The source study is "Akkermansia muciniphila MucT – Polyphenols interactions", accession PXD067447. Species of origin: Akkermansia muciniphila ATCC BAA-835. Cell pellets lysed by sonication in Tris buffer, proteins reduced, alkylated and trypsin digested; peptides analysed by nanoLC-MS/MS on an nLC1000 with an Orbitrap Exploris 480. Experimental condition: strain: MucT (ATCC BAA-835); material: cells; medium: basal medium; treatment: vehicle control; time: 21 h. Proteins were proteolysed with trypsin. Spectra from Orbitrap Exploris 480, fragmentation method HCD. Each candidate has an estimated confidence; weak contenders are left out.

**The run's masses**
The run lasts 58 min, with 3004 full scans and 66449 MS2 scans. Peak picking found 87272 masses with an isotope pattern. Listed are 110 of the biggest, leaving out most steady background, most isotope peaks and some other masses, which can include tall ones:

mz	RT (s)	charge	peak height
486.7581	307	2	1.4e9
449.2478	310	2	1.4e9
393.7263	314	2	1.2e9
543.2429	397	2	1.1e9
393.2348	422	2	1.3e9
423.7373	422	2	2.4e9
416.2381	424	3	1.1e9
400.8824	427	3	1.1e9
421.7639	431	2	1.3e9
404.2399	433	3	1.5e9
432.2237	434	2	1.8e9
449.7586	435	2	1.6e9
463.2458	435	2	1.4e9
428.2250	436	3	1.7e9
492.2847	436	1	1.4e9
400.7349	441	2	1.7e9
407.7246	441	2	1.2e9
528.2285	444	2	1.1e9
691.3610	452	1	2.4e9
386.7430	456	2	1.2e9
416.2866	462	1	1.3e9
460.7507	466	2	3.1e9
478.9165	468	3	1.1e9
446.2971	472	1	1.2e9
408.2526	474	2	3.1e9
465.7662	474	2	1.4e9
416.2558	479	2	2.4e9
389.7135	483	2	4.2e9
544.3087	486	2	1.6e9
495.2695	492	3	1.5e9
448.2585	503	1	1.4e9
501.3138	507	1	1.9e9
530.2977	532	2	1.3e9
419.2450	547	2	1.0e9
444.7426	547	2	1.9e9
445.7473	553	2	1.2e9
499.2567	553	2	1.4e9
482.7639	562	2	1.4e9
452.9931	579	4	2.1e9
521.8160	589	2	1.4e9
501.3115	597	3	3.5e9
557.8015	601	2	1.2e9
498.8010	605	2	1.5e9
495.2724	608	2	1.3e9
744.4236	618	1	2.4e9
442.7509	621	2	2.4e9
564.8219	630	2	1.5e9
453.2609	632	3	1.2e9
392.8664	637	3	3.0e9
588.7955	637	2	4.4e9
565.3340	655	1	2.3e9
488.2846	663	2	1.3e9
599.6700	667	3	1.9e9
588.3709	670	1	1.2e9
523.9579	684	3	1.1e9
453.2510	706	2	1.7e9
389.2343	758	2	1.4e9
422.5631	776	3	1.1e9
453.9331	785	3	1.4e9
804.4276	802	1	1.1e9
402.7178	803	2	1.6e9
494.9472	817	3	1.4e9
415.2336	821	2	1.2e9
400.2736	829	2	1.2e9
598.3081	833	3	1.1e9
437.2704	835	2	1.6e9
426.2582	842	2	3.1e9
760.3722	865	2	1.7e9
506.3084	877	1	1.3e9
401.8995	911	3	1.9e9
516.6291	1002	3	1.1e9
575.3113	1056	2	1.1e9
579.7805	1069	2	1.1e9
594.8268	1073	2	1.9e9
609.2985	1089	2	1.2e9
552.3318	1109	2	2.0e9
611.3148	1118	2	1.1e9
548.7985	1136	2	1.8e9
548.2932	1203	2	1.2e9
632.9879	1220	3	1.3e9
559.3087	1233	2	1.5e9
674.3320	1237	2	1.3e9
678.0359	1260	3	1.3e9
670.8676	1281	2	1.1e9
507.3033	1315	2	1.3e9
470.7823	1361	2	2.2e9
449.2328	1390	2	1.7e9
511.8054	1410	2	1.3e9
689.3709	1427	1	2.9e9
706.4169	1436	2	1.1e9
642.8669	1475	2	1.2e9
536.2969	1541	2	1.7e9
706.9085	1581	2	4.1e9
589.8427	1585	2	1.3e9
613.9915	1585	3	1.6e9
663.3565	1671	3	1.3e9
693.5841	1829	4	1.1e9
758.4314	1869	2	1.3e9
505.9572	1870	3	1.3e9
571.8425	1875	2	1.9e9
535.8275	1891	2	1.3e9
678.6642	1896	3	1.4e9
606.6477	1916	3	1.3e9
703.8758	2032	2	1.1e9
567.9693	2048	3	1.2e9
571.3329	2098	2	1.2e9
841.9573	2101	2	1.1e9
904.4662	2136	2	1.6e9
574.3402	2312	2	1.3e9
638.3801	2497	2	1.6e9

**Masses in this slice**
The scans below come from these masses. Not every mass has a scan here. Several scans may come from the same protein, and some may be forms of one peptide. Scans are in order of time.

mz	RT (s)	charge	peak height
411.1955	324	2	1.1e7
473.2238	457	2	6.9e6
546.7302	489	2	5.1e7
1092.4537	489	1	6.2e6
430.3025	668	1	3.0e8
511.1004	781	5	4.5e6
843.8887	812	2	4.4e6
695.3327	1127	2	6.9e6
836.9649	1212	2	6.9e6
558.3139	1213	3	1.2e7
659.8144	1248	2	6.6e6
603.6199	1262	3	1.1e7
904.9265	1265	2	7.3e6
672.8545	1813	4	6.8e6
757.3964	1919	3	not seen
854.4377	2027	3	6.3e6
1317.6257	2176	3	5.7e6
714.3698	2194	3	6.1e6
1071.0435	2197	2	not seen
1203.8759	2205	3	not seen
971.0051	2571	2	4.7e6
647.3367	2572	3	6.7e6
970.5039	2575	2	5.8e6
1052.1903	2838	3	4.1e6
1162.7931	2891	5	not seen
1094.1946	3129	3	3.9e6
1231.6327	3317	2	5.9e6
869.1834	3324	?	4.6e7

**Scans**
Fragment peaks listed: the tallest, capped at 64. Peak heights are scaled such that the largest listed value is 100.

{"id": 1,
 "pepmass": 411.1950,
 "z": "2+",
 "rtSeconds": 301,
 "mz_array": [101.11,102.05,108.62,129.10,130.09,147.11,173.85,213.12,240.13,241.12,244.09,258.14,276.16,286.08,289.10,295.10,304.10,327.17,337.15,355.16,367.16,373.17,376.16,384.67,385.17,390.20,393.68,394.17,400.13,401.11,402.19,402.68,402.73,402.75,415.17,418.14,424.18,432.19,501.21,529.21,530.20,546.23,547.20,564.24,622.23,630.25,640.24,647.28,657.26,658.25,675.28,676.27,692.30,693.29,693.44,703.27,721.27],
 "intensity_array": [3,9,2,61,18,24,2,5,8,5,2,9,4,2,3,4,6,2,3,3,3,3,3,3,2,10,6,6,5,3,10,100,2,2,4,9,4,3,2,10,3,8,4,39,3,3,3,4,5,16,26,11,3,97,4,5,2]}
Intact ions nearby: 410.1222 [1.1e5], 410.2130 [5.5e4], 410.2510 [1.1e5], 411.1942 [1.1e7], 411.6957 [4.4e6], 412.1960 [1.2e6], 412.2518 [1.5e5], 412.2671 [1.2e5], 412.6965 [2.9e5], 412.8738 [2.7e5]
Fragment annotation: 101.11 [a1], 102.05 [imm(E)], 129.10 [y1-H2O], 130.09 [y1-NH3], 147.11 [y1], 258.14 [y2-H2O], 276.16 [y2], 289.10 [int(CGQ)], 402.19 [p-H2O^2], 402.68 [p-NH3^2], 418.14 [int(CGQE)], 529.21 [b5-NH3], 546.23 [b5], 647.28 [a6], 657.26 [b6-H2O], 658.25 [b6-NH3], 675.28 [b6], 676.27 [y6-NH3], 693.29 [y6]
Putative peptide: KCGQEEK
Estimated confidence: 0.70
Competing matches: anything else (prob. 0.30)
Protein: TraB/GumN family protein (Amuc_1419, B2UKW9), if the peptide is right

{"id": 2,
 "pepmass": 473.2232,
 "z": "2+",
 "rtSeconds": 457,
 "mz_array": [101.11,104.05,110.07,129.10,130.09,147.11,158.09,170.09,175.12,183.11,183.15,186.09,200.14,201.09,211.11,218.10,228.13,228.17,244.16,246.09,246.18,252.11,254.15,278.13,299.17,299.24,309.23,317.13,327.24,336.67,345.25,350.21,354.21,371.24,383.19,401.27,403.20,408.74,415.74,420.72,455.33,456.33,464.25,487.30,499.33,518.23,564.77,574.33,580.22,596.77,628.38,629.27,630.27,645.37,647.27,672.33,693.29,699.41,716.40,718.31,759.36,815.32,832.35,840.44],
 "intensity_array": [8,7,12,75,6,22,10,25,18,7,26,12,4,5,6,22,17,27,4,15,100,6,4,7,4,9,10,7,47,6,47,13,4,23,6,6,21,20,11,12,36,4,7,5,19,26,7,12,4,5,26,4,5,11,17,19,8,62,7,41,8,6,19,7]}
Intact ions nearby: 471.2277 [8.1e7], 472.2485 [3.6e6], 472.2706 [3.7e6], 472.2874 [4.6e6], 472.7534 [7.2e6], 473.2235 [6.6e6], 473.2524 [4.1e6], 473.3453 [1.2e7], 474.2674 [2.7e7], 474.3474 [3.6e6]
Fragment annotation: 158.09 [y1-NH3], 175.12 [y1], 200.14 [a2], 211.11 [b2-NH3], 228.13 [b2], 299.17 [b3], 403.20 [y4], 518.23 [y5], 647.27 [y6], 718.31 [y7], 815.32 [y8-NH3], 832.35 [y8]
Putative peptide: LNAEDGGNR
Estimated confidence: 0.99
Protein: site-specific DNA-methyltransferase (adenine-specific) (Amuc_1521, B2ULF5)
Probable second peptide in the scan: NMAEKPVR (2+), giving 246.09 [b2], 317.13 [b3], 371.24 [y3], 499.33 [y4], 628.38 [y5], 699.41 [y6]

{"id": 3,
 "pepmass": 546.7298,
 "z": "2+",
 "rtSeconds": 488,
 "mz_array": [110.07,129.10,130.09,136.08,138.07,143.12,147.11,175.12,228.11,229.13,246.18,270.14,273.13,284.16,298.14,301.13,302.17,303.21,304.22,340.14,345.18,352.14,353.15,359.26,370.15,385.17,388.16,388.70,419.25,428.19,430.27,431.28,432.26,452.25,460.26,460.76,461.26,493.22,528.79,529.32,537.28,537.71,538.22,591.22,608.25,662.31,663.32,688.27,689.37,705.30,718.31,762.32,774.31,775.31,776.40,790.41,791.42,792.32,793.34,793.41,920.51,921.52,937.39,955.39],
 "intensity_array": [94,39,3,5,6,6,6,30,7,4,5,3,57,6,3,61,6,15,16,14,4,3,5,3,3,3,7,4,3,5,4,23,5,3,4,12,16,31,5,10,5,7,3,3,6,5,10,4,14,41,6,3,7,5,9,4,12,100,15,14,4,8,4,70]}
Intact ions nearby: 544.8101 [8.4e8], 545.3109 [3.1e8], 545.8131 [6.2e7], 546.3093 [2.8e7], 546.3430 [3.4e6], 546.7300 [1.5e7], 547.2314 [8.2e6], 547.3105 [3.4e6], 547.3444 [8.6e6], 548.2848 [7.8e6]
Fragment annotation: 110.07 [imm(H)], 136.08 [imm(Y)], 175.12 [y1], 273.13 [a2], 301.13 [b2], 353.15 [y6^2], 370.15 [b3-H2O], 388.16 [b3], 493.22 [y4], 538.22 [p-NH3^2], 591.22 [y5-NH3], 608.25 [y5], 688.27 [y6-NH3], 705.30 [y6], 774.31 [y7-H2O], 775.31 [y7-NH3], 937.39 [y8-H2O], 955.39 [y8]
Putative peptide: HYSPDTNCR
Estimated confidence: 0.99
Protein: site-specific DNA-methyltransferase (adenine-specific) (Amuc_1521, B2ULF5)

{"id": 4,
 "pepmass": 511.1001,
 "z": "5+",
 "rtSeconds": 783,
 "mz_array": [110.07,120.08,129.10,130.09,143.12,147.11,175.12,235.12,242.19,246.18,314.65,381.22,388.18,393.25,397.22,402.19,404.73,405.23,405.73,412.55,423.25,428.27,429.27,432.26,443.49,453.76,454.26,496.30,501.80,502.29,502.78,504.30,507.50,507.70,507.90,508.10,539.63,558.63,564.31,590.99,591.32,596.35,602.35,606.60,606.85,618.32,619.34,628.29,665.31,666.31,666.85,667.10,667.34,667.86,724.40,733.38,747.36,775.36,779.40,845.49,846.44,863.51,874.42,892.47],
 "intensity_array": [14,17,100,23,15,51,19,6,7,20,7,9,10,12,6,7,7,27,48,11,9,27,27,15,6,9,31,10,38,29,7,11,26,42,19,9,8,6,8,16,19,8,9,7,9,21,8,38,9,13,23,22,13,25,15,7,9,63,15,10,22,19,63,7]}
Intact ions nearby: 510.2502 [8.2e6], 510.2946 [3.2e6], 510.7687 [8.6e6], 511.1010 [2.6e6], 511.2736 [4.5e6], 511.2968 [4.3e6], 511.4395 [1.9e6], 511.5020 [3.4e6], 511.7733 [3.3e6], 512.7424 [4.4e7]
Fragment annotation: 110.07 [imm(H)], 129.10 [y1-H2O], 130.09 [y1-NH3], 143.12 [a2], 147.11 [y1], 381.22 [y3], 412.55 [b11^3], 423.25 [y8-H2O^2], 432.26 [y8^2], 496.30 [y9^2], 507.50 [p-H2O^5], 507.70 [p-NH3^5], 507.90 [p-NH3^5+i], 508.10 [p-NH3^5+2i], 618.32 [b11^2], 667.86 [b12^2], 724.40 [b13^2], 845.49 [y8-H2O], 863.51 [y8]
Putative peptide: GLKKEDIEHGQVIIKPGTVKPHK
Estimated confidence: 0.40
Competing matches: anything else (prob. 0.60)

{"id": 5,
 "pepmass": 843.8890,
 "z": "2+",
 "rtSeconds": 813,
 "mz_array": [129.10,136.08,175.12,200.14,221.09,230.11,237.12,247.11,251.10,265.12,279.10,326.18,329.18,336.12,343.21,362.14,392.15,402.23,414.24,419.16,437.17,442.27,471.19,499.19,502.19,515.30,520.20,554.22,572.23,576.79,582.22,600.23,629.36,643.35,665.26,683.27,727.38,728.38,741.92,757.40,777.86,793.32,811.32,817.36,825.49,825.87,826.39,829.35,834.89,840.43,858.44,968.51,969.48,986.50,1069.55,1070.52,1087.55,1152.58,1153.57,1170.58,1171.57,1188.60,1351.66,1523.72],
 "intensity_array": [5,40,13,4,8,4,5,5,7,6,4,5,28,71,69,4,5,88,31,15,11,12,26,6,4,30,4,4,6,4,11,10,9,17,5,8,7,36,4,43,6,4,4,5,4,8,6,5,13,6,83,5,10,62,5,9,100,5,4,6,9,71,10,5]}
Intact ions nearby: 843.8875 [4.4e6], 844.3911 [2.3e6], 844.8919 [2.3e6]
Fragment annotation: 136.08 [imm(Y)], 175.12 [y1], 221.09 [b2], 230.11 [int(TQ)], 237.12 [int(YT-CO)], 247.11 [int(YT-H2O)], 251.10 [int(DY-CO)], 265.12 [int(YT)], 279.10 [int(DY)], 326.18 [y3-NH3], 336.12 [b3], 343.21 [y3], 414.24 [y4], 437.17 [int(GDYT)], 471.19 [a4], 499.19 [b4], 515.30 [y5], 572.23 [a5], 582.22 [b5-H2O], 600.23 [b5], 643.35 [y6], 683.27 [b6-H2O], 757.40 [y7], 811.32 [b7-H2O], 834.89 [p-H2O^2], 840.43 [y8-H2O], 858.44 [y8], 969.48 [y9-NH3], 986.50 [y9], 1069.55 [y10-H2O], 1070.52 [y10-NH3], 1087.55 [y10], 1170.58 [y11-H2O], 1171.57 [y11-NH3], 1188.60 [y11], 1351.66 [y12], 1523.72 [y14]
Putative peptide: YGDYTTQTNQTAPAR
Estimated confidence: 0.99
Protein: Glycoside hydrolase family 16 (Amuc_2108, B2UPN9)

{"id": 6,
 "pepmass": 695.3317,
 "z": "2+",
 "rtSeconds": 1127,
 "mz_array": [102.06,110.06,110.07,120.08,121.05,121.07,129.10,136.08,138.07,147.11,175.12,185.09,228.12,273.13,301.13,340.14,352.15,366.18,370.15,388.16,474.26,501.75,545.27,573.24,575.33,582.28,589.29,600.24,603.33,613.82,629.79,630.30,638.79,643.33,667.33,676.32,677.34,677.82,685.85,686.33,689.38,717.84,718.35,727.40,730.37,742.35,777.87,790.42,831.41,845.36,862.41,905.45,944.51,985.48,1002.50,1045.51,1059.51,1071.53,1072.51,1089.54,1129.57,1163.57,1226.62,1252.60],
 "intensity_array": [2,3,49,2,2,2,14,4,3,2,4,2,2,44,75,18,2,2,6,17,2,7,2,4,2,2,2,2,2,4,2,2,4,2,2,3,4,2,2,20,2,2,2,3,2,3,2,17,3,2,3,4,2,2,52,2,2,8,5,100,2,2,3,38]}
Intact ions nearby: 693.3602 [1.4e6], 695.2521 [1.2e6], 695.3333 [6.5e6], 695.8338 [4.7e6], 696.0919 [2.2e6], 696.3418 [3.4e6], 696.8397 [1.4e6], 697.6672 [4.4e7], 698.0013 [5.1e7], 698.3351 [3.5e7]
Against scan 3, this peptide measures about 297.20 Da heavier. The peaks in common include that scan's b2 and b3. Shifted by that mass, divided by the ion's charge: scan 3's y4 to 790.42 (y6 here), y5 to 905.45 (y7 here), y6 to 1002.50 (y8 here), y6^2 to 501.75 (y8^2 here), y8 to 1252.60 (y10 here).
Fragment annotation: 110.07 [imm(H)], 136.08 [imm(Y)], 273.13 [a2], 301.13 [b2], 370.15 [b3-H2O], 388.16 [b3], 501.75 [y8^2], 545.27 [y9^2], 573.24 [b9^2], 575.33 [y4], 600.24 [b5], 629.79 [b10^2], 686.33 [p-H2O^2], 689.38 [y5], 790.42 [y6], 905.45 [y7], 985.48 [y8-NH3], 1002.50 [y8], 1071.53 [y9-H2O], 1072.51 [y9-NH3], 1089.54 [y9], 1252.60 [y10]
Putative peptide: HYSPDTNC[+71.0371]RIL
Estimated confidence: 0.75
Competing matches: anything else (prob. 0.25)
Protein: site-specific DNA-methyltransferase (adenine-specific) (Amuc_1521, B2ULF5), if the peptide is right

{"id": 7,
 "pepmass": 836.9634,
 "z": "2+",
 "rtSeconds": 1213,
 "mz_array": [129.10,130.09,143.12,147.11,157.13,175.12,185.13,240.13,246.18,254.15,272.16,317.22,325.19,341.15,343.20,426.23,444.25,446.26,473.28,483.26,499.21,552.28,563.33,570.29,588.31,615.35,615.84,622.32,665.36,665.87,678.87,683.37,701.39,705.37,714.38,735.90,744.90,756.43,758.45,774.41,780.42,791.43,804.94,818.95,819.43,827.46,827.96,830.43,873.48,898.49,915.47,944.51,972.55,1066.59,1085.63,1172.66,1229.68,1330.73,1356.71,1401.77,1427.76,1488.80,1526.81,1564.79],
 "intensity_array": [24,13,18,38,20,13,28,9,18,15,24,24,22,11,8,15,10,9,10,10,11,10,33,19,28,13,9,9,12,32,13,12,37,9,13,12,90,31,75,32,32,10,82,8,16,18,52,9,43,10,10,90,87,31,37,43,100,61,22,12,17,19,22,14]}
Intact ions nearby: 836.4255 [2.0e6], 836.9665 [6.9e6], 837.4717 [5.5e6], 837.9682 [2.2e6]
Fragment annotation: 129.10 [y1-H2O], 130.09 [y1-NH3], 147.11 [y1], 157.13 [a2], 185.13 [b2], 246.18 [y2], 254.15 [b3-H2O], 272.16 [b3], 317.22 [y3], 325.19 [b4-H2O], 343.20 [b4], 426.23 [b5-H2O], 444.25 [b5], 446.26 [y4], 483.26 [b6-H2O], 570.29 [b7-H2O], 615.35 [y12^2], 665.87 [y13^2], 678.87 [b14^2], 683.37 [b8-H2O], 701.39 [b8], 705.37 [b15-H2O^2], 714.38 [b15^2], 735.90 [y15-H2O^2], 744.90 [y15^2], 758.45 [y7], 780.42 [y16^2], 827.96 [p-H2O^2], 873.48 [y8], 915.47 [b10], 972.55 [y9], 1085.63 [y10], 1172.66 [y11], 1229.68 [y12], 1330.73 [y13], 1356.71 [b14], 1401.77 [y14], 1427.76 [b15], 1488.80 [y15], 1526.81 [b16]
Putative peptide: LASATGSIVDGRVEAVK
Estimated confidence: 0.99
Protein: Uncharacterized protein (Amuc_1493, B2UL42)

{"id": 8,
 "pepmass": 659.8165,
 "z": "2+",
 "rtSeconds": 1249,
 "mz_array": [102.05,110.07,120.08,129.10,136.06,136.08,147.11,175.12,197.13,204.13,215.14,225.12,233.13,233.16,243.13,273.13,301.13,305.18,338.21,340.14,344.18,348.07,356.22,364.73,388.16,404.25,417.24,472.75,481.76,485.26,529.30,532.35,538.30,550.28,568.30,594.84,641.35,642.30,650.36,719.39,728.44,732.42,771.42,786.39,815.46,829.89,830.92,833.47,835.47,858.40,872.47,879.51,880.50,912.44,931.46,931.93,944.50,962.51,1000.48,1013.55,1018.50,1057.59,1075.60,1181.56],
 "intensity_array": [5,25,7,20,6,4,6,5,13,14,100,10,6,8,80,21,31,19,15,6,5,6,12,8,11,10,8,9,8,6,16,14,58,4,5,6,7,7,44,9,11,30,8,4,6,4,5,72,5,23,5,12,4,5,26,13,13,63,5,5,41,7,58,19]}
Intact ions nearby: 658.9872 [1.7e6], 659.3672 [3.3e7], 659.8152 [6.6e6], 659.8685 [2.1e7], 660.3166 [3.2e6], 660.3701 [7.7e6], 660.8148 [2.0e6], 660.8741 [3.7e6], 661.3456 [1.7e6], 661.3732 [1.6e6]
Relative to scan 3, the neutral mass is about 226.17 Da heavier. Recurring here: scan 3's b2 and b3. Shifted by that mass: that scan's y4 to 719.39 (y6 here), y6 to 931.46 (y8 here), y8 to 1181.56 (y10 here).
Fragment annotation: 110.07 [imm(H)], 136.08 [imm(Y)], 273.13 [a2], 301.13 [b2], 388.16 [b3], 719.39 [y6], 931.46 [y8], 1000.48 [y9-H2O], 1018.50 [y9], 1181.56 [y10]
Putative peptide: HYSPDTNCRIL
Estimated confidence: 0.90
Protein: site-specific DNA-methyltransferase (adenine-specific) (Amuc_1521, B2ULF5)
Probable second peptide in the scan: EILETAEKVTGK (2+), giving 147.11 [y1], 204.13 [y2], 243.13 [b2], 305.18 [y3], 356.22 [b3], 404.25 [y4], 485.26 [b4], 532.35 [y5], 732.42 [y7], 786.39 [b7], 833.47 [y8], 962.51 [y9], 1013.55 [b9], 1075.60 [y10]

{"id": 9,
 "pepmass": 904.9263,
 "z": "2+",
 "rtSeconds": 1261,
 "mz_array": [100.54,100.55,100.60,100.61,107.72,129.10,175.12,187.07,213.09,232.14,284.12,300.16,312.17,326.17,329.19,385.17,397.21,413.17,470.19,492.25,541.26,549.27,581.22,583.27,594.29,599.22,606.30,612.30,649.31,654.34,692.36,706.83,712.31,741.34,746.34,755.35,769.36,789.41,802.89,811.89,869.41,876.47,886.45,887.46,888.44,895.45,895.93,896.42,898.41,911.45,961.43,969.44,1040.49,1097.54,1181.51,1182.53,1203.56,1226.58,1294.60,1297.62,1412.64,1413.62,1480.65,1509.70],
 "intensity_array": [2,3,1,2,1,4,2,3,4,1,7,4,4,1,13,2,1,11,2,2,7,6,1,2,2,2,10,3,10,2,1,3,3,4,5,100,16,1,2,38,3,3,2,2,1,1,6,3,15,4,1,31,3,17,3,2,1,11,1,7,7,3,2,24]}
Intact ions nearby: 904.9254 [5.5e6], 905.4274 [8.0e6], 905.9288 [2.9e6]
Fragment annotation: 175.12 [y1], 187.07 [b2], 213.09 [int(PD)], 232.14 [y2], 284.12 [int(PDA)], 300.16 [b3], 312.17 [y3-NH3], 326.17 [int(DIP)], 329.19 [y3], 413.17 [int(PDAE)], 492.25 [y4], 541.26 [int(PDAEK)], 549.27 [y5], 583.27 [b6], 606.30 [y6], 612.30 [int(PDAEKA)], 649.31 [y12^2], 706.83 [y13^2], 712.31 [b7], 746.34 [y14-H2O^2], 755.35 [y14^2], 769.36 [y7], 802.89 [y15-H2O^2], 811.89 [y15^2], 869.41 [y16^2], 896.42 [p-NH3^2], 898.41 [y8], 911.45 [b9], 969.44 [y9], 1040.49 [b10], 1097.54 [y10], 1203.56 [b11], 1226.58 [y11], 1297.62 [y12], 1412.64 [y13], 1480.65 [b14], 1509.70 [y14]
Putative peptide: ADIPDAEKAEYGGYPGR
Estimated confidence: 0.99
Protein: TraB/GumN family protein (Amuc_1419, B2UKW9)

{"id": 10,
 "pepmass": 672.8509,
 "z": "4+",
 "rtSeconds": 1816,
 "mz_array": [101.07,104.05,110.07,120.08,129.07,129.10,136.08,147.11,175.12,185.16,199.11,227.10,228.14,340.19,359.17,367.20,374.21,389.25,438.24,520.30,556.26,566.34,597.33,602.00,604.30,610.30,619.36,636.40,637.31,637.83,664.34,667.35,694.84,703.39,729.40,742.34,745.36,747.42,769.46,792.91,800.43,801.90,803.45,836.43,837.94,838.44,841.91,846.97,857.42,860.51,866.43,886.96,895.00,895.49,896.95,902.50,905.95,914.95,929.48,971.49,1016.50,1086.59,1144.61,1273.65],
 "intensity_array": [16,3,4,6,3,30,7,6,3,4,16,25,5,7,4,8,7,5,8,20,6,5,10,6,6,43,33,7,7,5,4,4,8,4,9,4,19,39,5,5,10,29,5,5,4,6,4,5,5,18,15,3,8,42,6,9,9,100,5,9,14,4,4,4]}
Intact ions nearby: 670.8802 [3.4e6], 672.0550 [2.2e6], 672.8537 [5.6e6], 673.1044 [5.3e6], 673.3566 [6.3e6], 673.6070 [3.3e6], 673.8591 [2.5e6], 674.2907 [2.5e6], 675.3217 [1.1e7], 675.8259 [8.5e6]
Fragment annotation: 101.07 [imm(Q)], 104.05 [imm(M)], 120.08 [imm(F)], 129.07 [int(AG)], 129.10 [y1-H2O], 136.08 [imm(Y)], 147.11 [y1], 199.11 [int(PE-CO)], 227.10 [int(PE)], 228.14 [int(VQ)], 340.19 [int(LPE)], 359.17 [int(MVQ)], 367.20 [y3], 374.21 [b6^2], 389.25 [b3], 438.24 [y4], 520.30 [b4], 556.26 [int(PELTD)], 566.34 [y5], 610.30 [y16^3], 619.36 [b5], 694.84 [y12^2], 729.40 [y6], 745.36 [y13^2], 747.42 [b6], 792.91 [y14-H2O^2], 800.43 [y7], 801.90 [y14^2], 857.42 [y15-H2O^2], 860.51 [b7], 866.43 [y15^2], 905.95 [y16-H2O^2], 914.95 [y16^2], 929.48 [y8], 971.49 [y17^2], 1016.50 [y9], 1086.59 [b9], 1144.61 [y10], 1273.65 [y11]
Putative peptide: KFIMVQLPELTDEKSEAYKAGYK
Estimated confidence: 0.90
Protein: site-specific DNA-methyltransferase (adenine-specific) (Amuc_1521, B2ULF5)

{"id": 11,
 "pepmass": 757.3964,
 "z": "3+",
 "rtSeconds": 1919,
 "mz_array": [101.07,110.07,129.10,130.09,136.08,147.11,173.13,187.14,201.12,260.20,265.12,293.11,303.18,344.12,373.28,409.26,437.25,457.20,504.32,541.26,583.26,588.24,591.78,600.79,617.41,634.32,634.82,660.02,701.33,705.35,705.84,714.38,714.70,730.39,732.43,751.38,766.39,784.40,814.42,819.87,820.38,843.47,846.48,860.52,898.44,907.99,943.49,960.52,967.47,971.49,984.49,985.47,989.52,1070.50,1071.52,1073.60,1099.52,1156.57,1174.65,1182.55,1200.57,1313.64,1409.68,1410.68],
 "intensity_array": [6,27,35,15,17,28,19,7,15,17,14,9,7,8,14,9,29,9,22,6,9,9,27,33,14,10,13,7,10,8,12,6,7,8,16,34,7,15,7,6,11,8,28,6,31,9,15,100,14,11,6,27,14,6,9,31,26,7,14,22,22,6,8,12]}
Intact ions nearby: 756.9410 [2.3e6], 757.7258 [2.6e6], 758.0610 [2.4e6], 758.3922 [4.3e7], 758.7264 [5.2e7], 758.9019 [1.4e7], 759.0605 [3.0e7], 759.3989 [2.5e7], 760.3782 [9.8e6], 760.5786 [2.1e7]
Fragment annotation: 101.07 [imm(Q)], 129.10 [y1-H2O], 130.09 [y1-NH3], 136.08 [imm(Y)], 147.11 [y1], 705.35 [y12^2], 705.84 [y12^2+i], 730.39 [b6-NH3], 751.38 [p-NH3^3], 843.47 [b7-NH3], 1070.50 [y9], 1409.68 [y12], 1410.68 [y12+i]
Putative peptide: KFIMVQLPELTDEKSEAYK selected as M+1
Estimated confidence: 0.60
Competing matches: anything else (prob. 0.40)
Protein: site-specific DNA-methyltransferase (adenine-specific) (Amuc_1521, B2ULF5), if the peptide is right

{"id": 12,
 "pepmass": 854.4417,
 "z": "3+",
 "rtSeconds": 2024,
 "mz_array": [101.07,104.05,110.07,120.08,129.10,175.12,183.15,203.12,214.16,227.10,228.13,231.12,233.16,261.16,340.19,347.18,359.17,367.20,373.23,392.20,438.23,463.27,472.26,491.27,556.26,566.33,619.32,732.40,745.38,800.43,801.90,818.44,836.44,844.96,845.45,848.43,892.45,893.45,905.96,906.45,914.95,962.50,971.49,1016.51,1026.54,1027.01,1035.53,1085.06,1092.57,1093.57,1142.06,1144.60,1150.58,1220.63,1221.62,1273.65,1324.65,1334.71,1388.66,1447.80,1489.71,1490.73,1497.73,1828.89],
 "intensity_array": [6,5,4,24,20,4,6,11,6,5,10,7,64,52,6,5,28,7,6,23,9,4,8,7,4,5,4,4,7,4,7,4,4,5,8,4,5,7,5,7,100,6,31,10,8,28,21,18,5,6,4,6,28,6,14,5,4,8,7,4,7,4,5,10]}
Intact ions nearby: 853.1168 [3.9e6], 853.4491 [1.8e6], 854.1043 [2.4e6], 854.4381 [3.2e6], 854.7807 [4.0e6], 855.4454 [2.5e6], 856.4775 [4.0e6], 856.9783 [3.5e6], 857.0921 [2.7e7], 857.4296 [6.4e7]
Fragment annotation: 101.07 [imm(Q)], 104.05 [imm(M)], 120.08 [imm(F)], 129.10 [y1-H2O], 203.12 [int(MV-CO)], 227.10 [int(PE)], 228.13 [int(VQ)], 231.12 [int(MV)], 233.16 [a2], 261.16 [b2], 340.19 [int(LPE)], 359.17 [int(MVQ)], 367.20 [y3], 392.20 [b3], 438.23 [y4], 463.27 [a4], 472.26 [int(IMVQ)], 491.27 [b4], 556.26 [int(PELTD)], 566.33 [y5], 619.32 [b5], 800.43 [y7], 801.90 [y14^2], 848.43 [p-NH3^3], 906.45 [y16-NH3^2], 914.95 [y16^2], 962.50 [y17-H2O^2], 971.49 [y17^2], 1016.51 [y9], 1027.01 [y18-NH3^2], 1035.53 [y18^2], 1085.06 [y19^2], 1142.06 [y20-NH3^2], 1144.60 [y10], 1150.58 [y20^2], 1273.65 [y11], 1388.66 [y12], 1489.71 [y13], 1828.89 [y16]
Putative peptide: FIMVQLPELTDEKSEAYKAGYK selected as M+1
Estimated confidence: 0.99
Protein: site-specific DNA-methyltransferase (adenine-specific) (Amuc_1521, B2ULF5)

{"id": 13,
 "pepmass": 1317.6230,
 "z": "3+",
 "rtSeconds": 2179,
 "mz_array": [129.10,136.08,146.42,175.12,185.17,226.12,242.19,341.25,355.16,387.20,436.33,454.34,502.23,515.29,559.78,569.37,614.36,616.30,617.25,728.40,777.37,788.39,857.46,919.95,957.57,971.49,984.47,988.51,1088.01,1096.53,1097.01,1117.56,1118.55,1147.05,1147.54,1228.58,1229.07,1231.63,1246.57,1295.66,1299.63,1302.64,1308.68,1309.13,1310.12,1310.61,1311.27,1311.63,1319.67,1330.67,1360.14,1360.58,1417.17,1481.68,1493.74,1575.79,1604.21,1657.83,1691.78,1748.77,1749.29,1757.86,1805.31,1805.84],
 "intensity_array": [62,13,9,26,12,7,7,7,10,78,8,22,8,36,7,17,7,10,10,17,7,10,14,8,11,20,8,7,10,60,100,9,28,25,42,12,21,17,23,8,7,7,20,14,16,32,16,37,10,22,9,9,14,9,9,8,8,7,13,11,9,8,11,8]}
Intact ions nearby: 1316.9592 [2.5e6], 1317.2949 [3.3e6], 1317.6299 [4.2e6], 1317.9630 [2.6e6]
Fragment annotation: 136.08 [imm(Y)], 175.12 [y1], 185.17 [a2], 242.19 [int(LK)], 341.25 [b3], 387.20 [y3], 436.33 [b4-H2O], 454.34 [b4], 515.29 [y4], 559.78 [y9^2], 569.37 [b5], 614.36 [y5], 616.30 [b11^2], 728.40 [y6], 788.39 [y13^2], 857.46 [b8], 971.49 [y8], 988.51 [b9], 1088.01 [y18-H2O^2], 1097.01 [y18^2], 1117.56 [b10], 1118.55 [y9], 1147.54 [y19^2], 1229.07 [y20^2], 1231.63 [y10], 1246.57 [y31^3], 1310.61 [y21^2], 1311.27 [p-H2O^3], 1311.63 [p-NH3^3], 1330.67 [b12], 1360.14 [y22^2], 1417.17 [y23^2], 1481.68 [y24^2], 1493.74 [b13], 1575.79 [y13], 1604.21 [y26^2], 1748.77 [y29^2], 1757.86 [b15], 1805.31 [y30^2]
Putative peptide: VLKLDSSNMENVYYTPQ[+0.9840]EFDEQSLFNENVKPDR selected as M+1
Estimated confidence: 0.50
Competing matches: VLKLDSSNMENVYYTPQEFDEQ[+0.9840]SLFNENVKPDR selected as M+1 (prob. 0.35); anything else (prob. 0.15)
Protein: site-specific DNA-methyltransferase (adenine-specific) (Amuc_1521, B2ULF5)

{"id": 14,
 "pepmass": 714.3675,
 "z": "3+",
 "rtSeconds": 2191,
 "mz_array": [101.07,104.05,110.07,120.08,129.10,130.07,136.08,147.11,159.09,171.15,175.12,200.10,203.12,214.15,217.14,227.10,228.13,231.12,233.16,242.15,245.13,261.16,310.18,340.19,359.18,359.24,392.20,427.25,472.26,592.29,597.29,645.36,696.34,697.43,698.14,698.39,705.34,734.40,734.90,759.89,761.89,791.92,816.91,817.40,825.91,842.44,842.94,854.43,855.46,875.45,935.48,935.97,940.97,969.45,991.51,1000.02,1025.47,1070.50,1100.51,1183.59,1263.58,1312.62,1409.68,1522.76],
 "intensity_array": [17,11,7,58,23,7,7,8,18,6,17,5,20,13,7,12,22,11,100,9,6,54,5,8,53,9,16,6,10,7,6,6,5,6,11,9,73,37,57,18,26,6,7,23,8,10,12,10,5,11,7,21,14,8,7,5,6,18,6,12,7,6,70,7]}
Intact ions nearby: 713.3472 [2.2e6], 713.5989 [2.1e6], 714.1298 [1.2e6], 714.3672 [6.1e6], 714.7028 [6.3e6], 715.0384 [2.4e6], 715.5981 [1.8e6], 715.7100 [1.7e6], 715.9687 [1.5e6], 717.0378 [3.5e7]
Fragment annotation: 101.07 [imm(Q)], 104.05 [imm(M)], 120.08 [imm(F)], 129.10 [y1-H2O], 136.08 [imm(Y)], 147.11 [y1], 203.12 [int(MV-CO)], 214.15 [int(QL-CO)], 217.14 [int(IM-CO)], 227.10 [int(PE)], 228.13 [int(VQ)], 231.12 [int(MV)], 233.16 [a2], 242.15 [int(QL)], 245.13 [int(IM)], 261.16 [b2], 310.18 [y2], 340.19 [int(LPE)], 359.18 [int(MVQ)], 392.20 [b3], 472.26 [int(IMVQ)], 592.29 [y10^2], 597.29 [y5], 696.34 [y12-H2O^2], 705.34 [y12^2], 761.89 [y13^2], 816.91 [y14-H2O^2], 817.40 [y14-NH3^2], 825.91 [y14^2], 854.43 [y7], 875.45 [y15^2], 940.97 [y16^2], 969.45 [y8], 1070.50 [y9], 1183.59 [y10], 1312.62 [y11], 1409.68 [y12], 1522.76 [y13]
Putative peptide: FIMVQLPELTDEKSEAYK
Estimated confidence: 0.99
Protein: site-specific DNA-methyltransferase (adenine-specific) (Amuc_1521, B2ULF5)

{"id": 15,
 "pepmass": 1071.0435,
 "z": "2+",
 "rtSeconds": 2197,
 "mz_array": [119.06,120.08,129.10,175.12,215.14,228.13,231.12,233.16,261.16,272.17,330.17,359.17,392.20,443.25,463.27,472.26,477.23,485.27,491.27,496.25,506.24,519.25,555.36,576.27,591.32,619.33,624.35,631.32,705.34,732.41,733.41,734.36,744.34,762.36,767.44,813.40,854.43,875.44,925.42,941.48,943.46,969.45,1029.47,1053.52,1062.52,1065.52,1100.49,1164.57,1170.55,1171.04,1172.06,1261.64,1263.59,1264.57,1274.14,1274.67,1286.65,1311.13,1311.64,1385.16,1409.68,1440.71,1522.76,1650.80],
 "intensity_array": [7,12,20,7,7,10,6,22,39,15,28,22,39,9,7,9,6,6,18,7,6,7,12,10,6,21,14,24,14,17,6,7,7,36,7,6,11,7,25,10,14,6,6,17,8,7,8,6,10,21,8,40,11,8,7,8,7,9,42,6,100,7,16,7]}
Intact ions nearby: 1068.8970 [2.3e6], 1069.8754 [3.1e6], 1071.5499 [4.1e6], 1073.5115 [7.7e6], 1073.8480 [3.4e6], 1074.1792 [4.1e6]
Same neutral mass as scan 14, in a different charge state and at about the same time. Recurring here: that scan's b2, b3, y7, y8, y12, y12^2, y13 and y15^2.
Fragment annotation: 120.08 [imm(F)], 129.10 [y1-H2O], 233.16 [a2], 261.16 [b2], 330.17 [int(LTD)], 359.17 [int(MVQ)], 392.20 [b3], 463.27 [a4], 472.26 [int(IMVQ)], 491.27 [b4], 619.33 [b5], 705.34 [y12^2], 732.41 [b6], 854.43 [y7], 875.44 [y15^2], 941.48 [b8-NH3], 969.45 [y8], 1062.52 [p-NH3^2], 1409.68 [y12], 1522.76 [y13], 1650.80 [y14]
Putative peptide: FIMVQLPELTDEKSEAYK
Estimated confidence: 0.90
Protein: site-specific DNA-methyltransferase (adenine-specific) (Amuc_1521, B2ULF5)

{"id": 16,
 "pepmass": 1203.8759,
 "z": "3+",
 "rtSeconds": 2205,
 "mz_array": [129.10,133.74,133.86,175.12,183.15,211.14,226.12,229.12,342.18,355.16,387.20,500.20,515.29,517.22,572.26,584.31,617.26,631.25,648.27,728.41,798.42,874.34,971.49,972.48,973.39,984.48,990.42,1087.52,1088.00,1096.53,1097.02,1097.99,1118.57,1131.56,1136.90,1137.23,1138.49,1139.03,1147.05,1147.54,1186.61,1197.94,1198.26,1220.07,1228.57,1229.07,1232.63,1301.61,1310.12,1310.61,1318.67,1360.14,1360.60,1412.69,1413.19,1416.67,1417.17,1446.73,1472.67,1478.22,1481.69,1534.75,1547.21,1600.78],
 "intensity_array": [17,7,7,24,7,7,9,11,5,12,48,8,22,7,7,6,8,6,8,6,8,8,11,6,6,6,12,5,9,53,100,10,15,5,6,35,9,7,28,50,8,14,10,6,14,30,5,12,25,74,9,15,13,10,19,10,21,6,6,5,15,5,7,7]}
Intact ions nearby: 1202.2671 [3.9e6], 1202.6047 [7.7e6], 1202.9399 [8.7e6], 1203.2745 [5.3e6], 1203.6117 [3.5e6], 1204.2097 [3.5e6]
Fragment annotation: 175.12 [y1], 229.12 [b2], 387.20 [y3], 500.20 [b5-NH3], 515.29 [y4], 517.22 [b5], 631.25 [b6-NH3], 648.27 [b6], 728.41 [y6], 874.34 [b8-NH3], 971.49 [y8], 973.39 [b9-NH3], 990.42 [b9], 1088.00 [y18-H2O^2], 1097.02 [y18^2], 1118.57 [y9], 1139.03 [y19-NH3^2], 1147.54 [y19^2], 1220.07 [y20-H2O^2], 1229.07 [y20^2], 1301.61 [y21-H2O^2], 1310.61 [y21^2], 1318.67 [y11], 1360.14 [y22^2], 1417.17 [y23^2], 1446.73 [y12], 1472.67 [y24-H2O^2], 1481.69 [y24^2], 1547.21 [y25^2]
Putative peptide: LDSSNMENVYYTPQ[+0.9840]EFDEQSLFNENVKPDR
Estimated confidence: 0.70
Competing matches: LDSSNMENVYYTPQEFDEQSLFNENVKPDR selected as M+1 (prob. 0.05); LDSSNMENVYYTPQEFDEQ[+0.9840]SLFNENVKPDR (prob. 0.05); anything else (prob. 0.20)
Protein: site-specific DNA-methyltransferase (adenine-specific) (Amuc_1521, B2ULF5)

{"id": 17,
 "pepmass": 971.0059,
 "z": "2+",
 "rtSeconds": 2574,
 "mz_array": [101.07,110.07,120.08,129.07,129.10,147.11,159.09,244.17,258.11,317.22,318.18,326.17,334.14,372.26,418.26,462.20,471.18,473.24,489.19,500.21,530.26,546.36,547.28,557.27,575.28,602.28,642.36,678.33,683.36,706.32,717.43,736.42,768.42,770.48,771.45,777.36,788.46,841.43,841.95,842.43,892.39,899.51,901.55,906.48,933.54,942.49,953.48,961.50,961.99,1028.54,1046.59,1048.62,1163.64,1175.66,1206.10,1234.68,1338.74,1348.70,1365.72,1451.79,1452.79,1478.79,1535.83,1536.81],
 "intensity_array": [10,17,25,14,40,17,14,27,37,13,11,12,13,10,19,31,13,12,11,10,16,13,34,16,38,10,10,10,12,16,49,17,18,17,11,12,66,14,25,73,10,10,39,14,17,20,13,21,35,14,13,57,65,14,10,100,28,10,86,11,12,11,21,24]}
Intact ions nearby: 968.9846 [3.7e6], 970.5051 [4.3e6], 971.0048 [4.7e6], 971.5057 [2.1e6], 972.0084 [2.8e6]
Fragment annotation: 101.07 [a2], 120.08 [imm(F)], 129.07 [b2], 129.10 [y1-H2O], 147.11 [y1], 258.11 [b3], 317.22 [y3], 318.18 [int(FGL)], 334.14 [int(GEF)], 418.26 [y4], 462.20 [b5], 546.36 [y5], 547.28 [a6], 557.27 [b6-H2O], 575.28 [b6], 678.33 [a7], 683.36 [y13^2], 706.32 [b7], 717.43 [y7], 768.42 [y15^2], 777.36 [b8], 788.46 [y8], 841.95 [y16^2], 892.39 [b9], 901.55 [y9], 906.48 [y17^2], 961.50 [p-H2O^2], 961.99 [p-NH3^2], 1048.62 [y10], 1163.64 [y11], 1234.68 [y12], 1348.70 [y13-NH3], 1365.72 [y13], 1478.79 [y14], 1535.83 [y15]
Putative peptide: AGEFGLMADFLAGNKTGLK selected as M+1
Estimated confidence: 0.99
Protein: TraB/GumN family protein (Amuc_1419, B2UKW9)

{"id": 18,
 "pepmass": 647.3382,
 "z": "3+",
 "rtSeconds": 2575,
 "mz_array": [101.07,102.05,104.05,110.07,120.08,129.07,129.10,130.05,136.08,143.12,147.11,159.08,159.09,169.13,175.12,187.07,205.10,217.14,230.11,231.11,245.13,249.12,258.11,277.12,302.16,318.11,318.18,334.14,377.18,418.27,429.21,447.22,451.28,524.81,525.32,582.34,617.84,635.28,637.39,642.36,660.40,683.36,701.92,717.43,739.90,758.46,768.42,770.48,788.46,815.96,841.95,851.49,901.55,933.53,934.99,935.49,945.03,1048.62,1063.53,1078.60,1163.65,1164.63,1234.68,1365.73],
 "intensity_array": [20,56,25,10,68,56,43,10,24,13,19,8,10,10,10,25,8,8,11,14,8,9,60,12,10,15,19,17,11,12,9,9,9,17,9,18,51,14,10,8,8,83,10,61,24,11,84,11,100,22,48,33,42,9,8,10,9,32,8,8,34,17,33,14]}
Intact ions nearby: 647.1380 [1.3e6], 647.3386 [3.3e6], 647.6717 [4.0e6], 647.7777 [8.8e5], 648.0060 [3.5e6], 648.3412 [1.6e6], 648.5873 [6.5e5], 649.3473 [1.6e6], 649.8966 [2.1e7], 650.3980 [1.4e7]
Fragment annotation: 101.07 [a2], 102.05 [imm(E)], 104.05 [imm(M)], 120.08 [imm(F)], 129.07 [b2], 129.10 [y1-H2O], 147.11 [y1], 159.08 [int(TG)], 187.07 [int(GE)], 205.10 [int(FG)], 217.14 [int(LM-CO)], 230.11 [a3], 245.13 [int(LM)], 249.12 [int(EF-CO)], 258.11 [b3], 277.12 [int(EF)], 302.16 [int(GLM)], 318.11 [int(MAD)], 318.18 [int(FGL)], 334.14 [int(GEF)], 418.27 [y4], 447.22 [int(EFGL)], 451.28 [y9^2], 524.81 [y10^2], 617.84 [y12^2], 660.40 [y6], 683.36 [y13^2], 717.43 [y7], 739.90 [y14^2], 768.42 [y15^2], 788.46 [y8], 841.95 [y16^2], 901.55 [y9], 934.99 [y18^2], 935.49 [y18^2+i], 1048.62 [y10], 1163.65 [y11], 1234.68 [y12], 1365.73 [y13]
Putative peptide: AGEFGLMADFLAGNKTGLK
Estimated confidence: 0.99
Protein: TraB/GumN family protein (Amuc_1419, B2UKW9)

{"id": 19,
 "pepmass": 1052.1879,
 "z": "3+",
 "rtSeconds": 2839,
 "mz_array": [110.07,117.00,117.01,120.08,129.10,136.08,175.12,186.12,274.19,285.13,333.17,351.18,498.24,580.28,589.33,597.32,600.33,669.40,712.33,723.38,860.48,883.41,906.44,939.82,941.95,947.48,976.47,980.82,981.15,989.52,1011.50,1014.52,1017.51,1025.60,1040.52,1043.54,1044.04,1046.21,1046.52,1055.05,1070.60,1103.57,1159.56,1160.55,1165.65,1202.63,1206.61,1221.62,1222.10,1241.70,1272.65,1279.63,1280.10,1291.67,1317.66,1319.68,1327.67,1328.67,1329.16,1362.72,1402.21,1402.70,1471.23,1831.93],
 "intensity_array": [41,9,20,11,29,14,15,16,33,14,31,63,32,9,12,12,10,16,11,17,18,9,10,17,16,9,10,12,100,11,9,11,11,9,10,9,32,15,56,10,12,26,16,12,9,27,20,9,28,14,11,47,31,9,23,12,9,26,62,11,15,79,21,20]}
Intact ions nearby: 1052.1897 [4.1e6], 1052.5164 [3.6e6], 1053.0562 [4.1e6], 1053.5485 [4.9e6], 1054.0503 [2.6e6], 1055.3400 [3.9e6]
Fragment annotation: 110.07 [imm(H)], 120.08 [imm(F)], 136.08 [imm(Y)], 175.12 [y1], 186.12 [a2], 333.17 [b3-H2O], 351.18 [b3], 498.24 [b4], 580.28 [b10^2], 589.33 [y5], 597.32 [b5], 712.33 [b6], 723.38 [y13^2], 860.48 [y8], 883.41 [b8], 976.47 [b17^2], 989.52 [y9], 1103.57 [y10], 1159.56 [b10], 1202.63 [y11], 1221.62 [y22^2], 1272.65 [b11], 1317.66 [y12], 1328.67 [y24^2], 1329.16 [y24^2+i], 1402.21 [y25^2]
Putative peptide: NVHFVDGNYLIACFDKDVNESAITEIAR selected as M+1
Estimated confidence: 0.99
Protein: site-specific DNA-methyltransferase (adenine-specific) (Amuc_1521, B2ULF5)

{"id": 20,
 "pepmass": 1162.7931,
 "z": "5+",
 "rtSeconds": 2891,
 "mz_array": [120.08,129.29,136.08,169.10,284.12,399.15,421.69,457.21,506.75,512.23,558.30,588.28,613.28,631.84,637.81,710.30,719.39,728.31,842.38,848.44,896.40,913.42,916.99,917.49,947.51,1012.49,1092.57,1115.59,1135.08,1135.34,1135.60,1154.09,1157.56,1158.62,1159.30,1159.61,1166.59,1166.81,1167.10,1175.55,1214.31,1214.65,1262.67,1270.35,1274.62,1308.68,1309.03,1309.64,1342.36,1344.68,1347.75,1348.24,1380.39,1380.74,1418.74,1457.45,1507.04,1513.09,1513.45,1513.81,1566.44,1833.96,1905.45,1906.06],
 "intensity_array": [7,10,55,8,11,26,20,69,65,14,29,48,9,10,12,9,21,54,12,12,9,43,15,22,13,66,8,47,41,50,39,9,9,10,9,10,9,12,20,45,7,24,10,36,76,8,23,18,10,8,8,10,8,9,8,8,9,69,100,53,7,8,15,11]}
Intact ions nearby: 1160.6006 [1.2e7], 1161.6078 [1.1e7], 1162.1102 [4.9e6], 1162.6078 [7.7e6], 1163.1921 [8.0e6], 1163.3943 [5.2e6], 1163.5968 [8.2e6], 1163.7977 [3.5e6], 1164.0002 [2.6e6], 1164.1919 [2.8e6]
Fragment annotation: -
Putative peptide: no confident match

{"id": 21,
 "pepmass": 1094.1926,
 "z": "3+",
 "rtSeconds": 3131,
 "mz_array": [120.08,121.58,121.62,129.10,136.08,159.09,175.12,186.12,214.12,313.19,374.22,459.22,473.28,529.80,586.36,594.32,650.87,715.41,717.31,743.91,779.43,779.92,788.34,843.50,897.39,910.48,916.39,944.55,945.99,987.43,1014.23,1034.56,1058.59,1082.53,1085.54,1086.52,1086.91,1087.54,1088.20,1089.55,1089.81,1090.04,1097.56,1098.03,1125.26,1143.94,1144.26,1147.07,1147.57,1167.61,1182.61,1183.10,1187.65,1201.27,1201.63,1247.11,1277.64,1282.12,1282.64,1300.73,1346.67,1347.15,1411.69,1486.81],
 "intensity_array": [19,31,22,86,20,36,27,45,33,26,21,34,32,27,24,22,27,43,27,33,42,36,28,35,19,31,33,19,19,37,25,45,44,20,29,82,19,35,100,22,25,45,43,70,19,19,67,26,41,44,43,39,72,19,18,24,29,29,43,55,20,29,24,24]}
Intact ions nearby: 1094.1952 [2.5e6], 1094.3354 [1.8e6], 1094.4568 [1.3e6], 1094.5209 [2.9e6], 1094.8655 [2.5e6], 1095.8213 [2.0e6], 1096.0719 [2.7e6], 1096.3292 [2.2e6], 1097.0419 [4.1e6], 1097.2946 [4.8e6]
Fragment annotation: -
Putative peptide: no confident match

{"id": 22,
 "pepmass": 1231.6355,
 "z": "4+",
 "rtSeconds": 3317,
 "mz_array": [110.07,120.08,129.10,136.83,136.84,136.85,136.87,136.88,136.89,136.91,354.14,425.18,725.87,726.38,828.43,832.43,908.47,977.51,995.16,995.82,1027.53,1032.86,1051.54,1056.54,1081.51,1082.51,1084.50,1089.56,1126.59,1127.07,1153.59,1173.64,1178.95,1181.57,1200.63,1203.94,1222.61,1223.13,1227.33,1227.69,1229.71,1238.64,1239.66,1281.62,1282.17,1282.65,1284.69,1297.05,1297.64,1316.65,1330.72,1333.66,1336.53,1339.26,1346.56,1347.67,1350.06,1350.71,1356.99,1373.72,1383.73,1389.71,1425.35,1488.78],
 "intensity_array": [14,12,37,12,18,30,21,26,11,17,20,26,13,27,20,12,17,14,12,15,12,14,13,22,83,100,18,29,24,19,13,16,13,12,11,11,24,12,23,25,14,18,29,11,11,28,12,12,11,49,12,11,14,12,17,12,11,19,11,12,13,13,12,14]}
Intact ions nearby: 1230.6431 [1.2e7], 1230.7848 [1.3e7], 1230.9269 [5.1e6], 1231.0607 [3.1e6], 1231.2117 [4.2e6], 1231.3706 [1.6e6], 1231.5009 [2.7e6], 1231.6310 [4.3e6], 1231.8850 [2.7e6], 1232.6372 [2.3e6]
Fragment annotation: -
Putative peptide: unidentified

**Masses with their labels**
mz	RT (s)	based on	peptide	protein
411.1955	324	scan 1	KCGQEEK (uncertain)	TraB/GumN family protein (B2UKW9), if the peptide is right
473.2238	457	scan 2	LNAEDGGNR	site-specific DNA-methyltransferase (adenine-specific) (B2ULF5)
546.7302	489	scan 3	HYSPDTNCR	site-specific DNA-methyltransferase (adenine-specific) (B2ULF5)
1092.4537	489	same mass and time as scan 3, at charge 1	HYSPDTNCR	site-specific DNA-methyltransferase (adenine-specific) (B2ULF5)
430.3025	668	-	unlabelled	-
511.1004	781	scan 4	GLKKEDIEHGQVIIKPGTVKPHK (only a guess)	-
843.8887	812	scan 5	YGDYTTQTNQTAPAR	Glycoside hydrolase family 16 (B2UPN9)
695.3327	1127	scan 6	HYSPDTNC[+71.0371]RIL (uncertain)	site-specific DNA-methyltransferase (adenine-specific) (B2ULF5), if the peptide is right
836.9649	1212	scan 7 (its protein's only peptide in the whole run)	LASATGSIVDGRVEAVK	Uncharacterized protein (B2UL42) (rests on one peptide)
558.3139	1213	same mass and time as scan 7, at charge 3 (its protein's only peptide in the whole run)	LASATGSIVDGRVEAVK	Uncharacterized protein (B2UL42) (rests on one peptide)
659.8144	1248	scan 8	HYSPDTNCRIL	site-specific DNA-methyltransferase (adenine-specific) (B2ULF5)
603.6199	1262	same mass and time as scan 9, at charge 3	ADIPDAEKAEYGGYPGR	TraB/GumN family protein (B2UKW9)
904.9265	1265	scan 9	ADIPDAEKAEYGGYPGR	TraB/GumN family protein (B2UKW9)
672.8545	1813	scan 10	KFIMVQLPELTDEKSEAYKAGYK	site-specific DNA-methyltransferase (adenine-specific) (B2ULF5)
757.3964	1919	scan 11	KFIMVQLPELTDEKSEAYK selected as M+1 (uncertain)	site-specific DNA-methyltransferase (adenine-specific) (B2ULF5), if the peptide is right
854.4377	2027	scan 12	FIMVQLPELTDEKSEAYKAGYK selected as M+1	site-specific DNA-methyltransferase (adenine-specific) (B2ULF5)
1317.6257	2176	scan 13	VLKLDSSNMENVYYTPQ[+0.9840]EFDEQSLFNENVKPDR selected as M+1 (uncertain)	site-specific DNA-methyltransferase (adenine-specific) (B2ULF5)
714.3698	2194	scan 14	FIMVQLPELTDEKSEAYK	site-specific DNA-methyltransferase (adenine-specific) (B2ULF5)
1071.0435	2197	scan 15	FIMVQLPELTDEKSEAYK	site-specific DNA-methyltransferase (adenine-specific) (B2ULF5)
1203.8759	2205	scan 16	LDSSNMENVYYTPQ[+0.9840]EFDEQSLFNENVKPDR (modification uncertain)	site-specific DNA-methyltransferase (adenine-specific) (B2ULF5)
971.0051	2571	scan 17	AGEFGLMADFLAGNKTGLK selected as M+1	TraB/GumN family protein (B2UKW9)
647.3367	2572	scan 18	AGEFGLMADFLAGNKTGLK	TraB/GumN family protein (B2UKW9)
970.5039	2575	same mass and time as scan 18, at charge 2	AGEFGLMADFLAGNKTGLK	TraB/GumN family protein (B2UKW9)
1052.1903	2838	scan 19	NVHFVDGNYLIACFDKDVNESAITEIAR selected as M+1	site-specific DNA-methyltransferase (adenine-specific) (B2ULF5)
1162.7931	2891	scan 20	unlabelled	-
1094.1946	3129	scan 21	unlabelled	-
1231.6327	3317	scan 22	unlabelled	-
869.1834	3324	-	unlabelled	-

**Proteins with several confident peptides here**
- Scans 2, 3, 8, 10, 12, 13, 14, 15, 16 and 19: 9 peptides of site-specific DNA-methyltransferase (adenine-specific) (Amuc_1521, B2ULF5). These scans cover residues 438-469, 505-537, 567-594 and 622-632 of its 632 residues. Scans 6 and 11 may belong here too.
- Scans 9, 17 and 18: 2 peptides of TraB/GumN family protein (Amuc_1419, B2UKW9). These scans cover residues 28-44 and 228-246 of its 334 residues. Scan 1 may belong here too.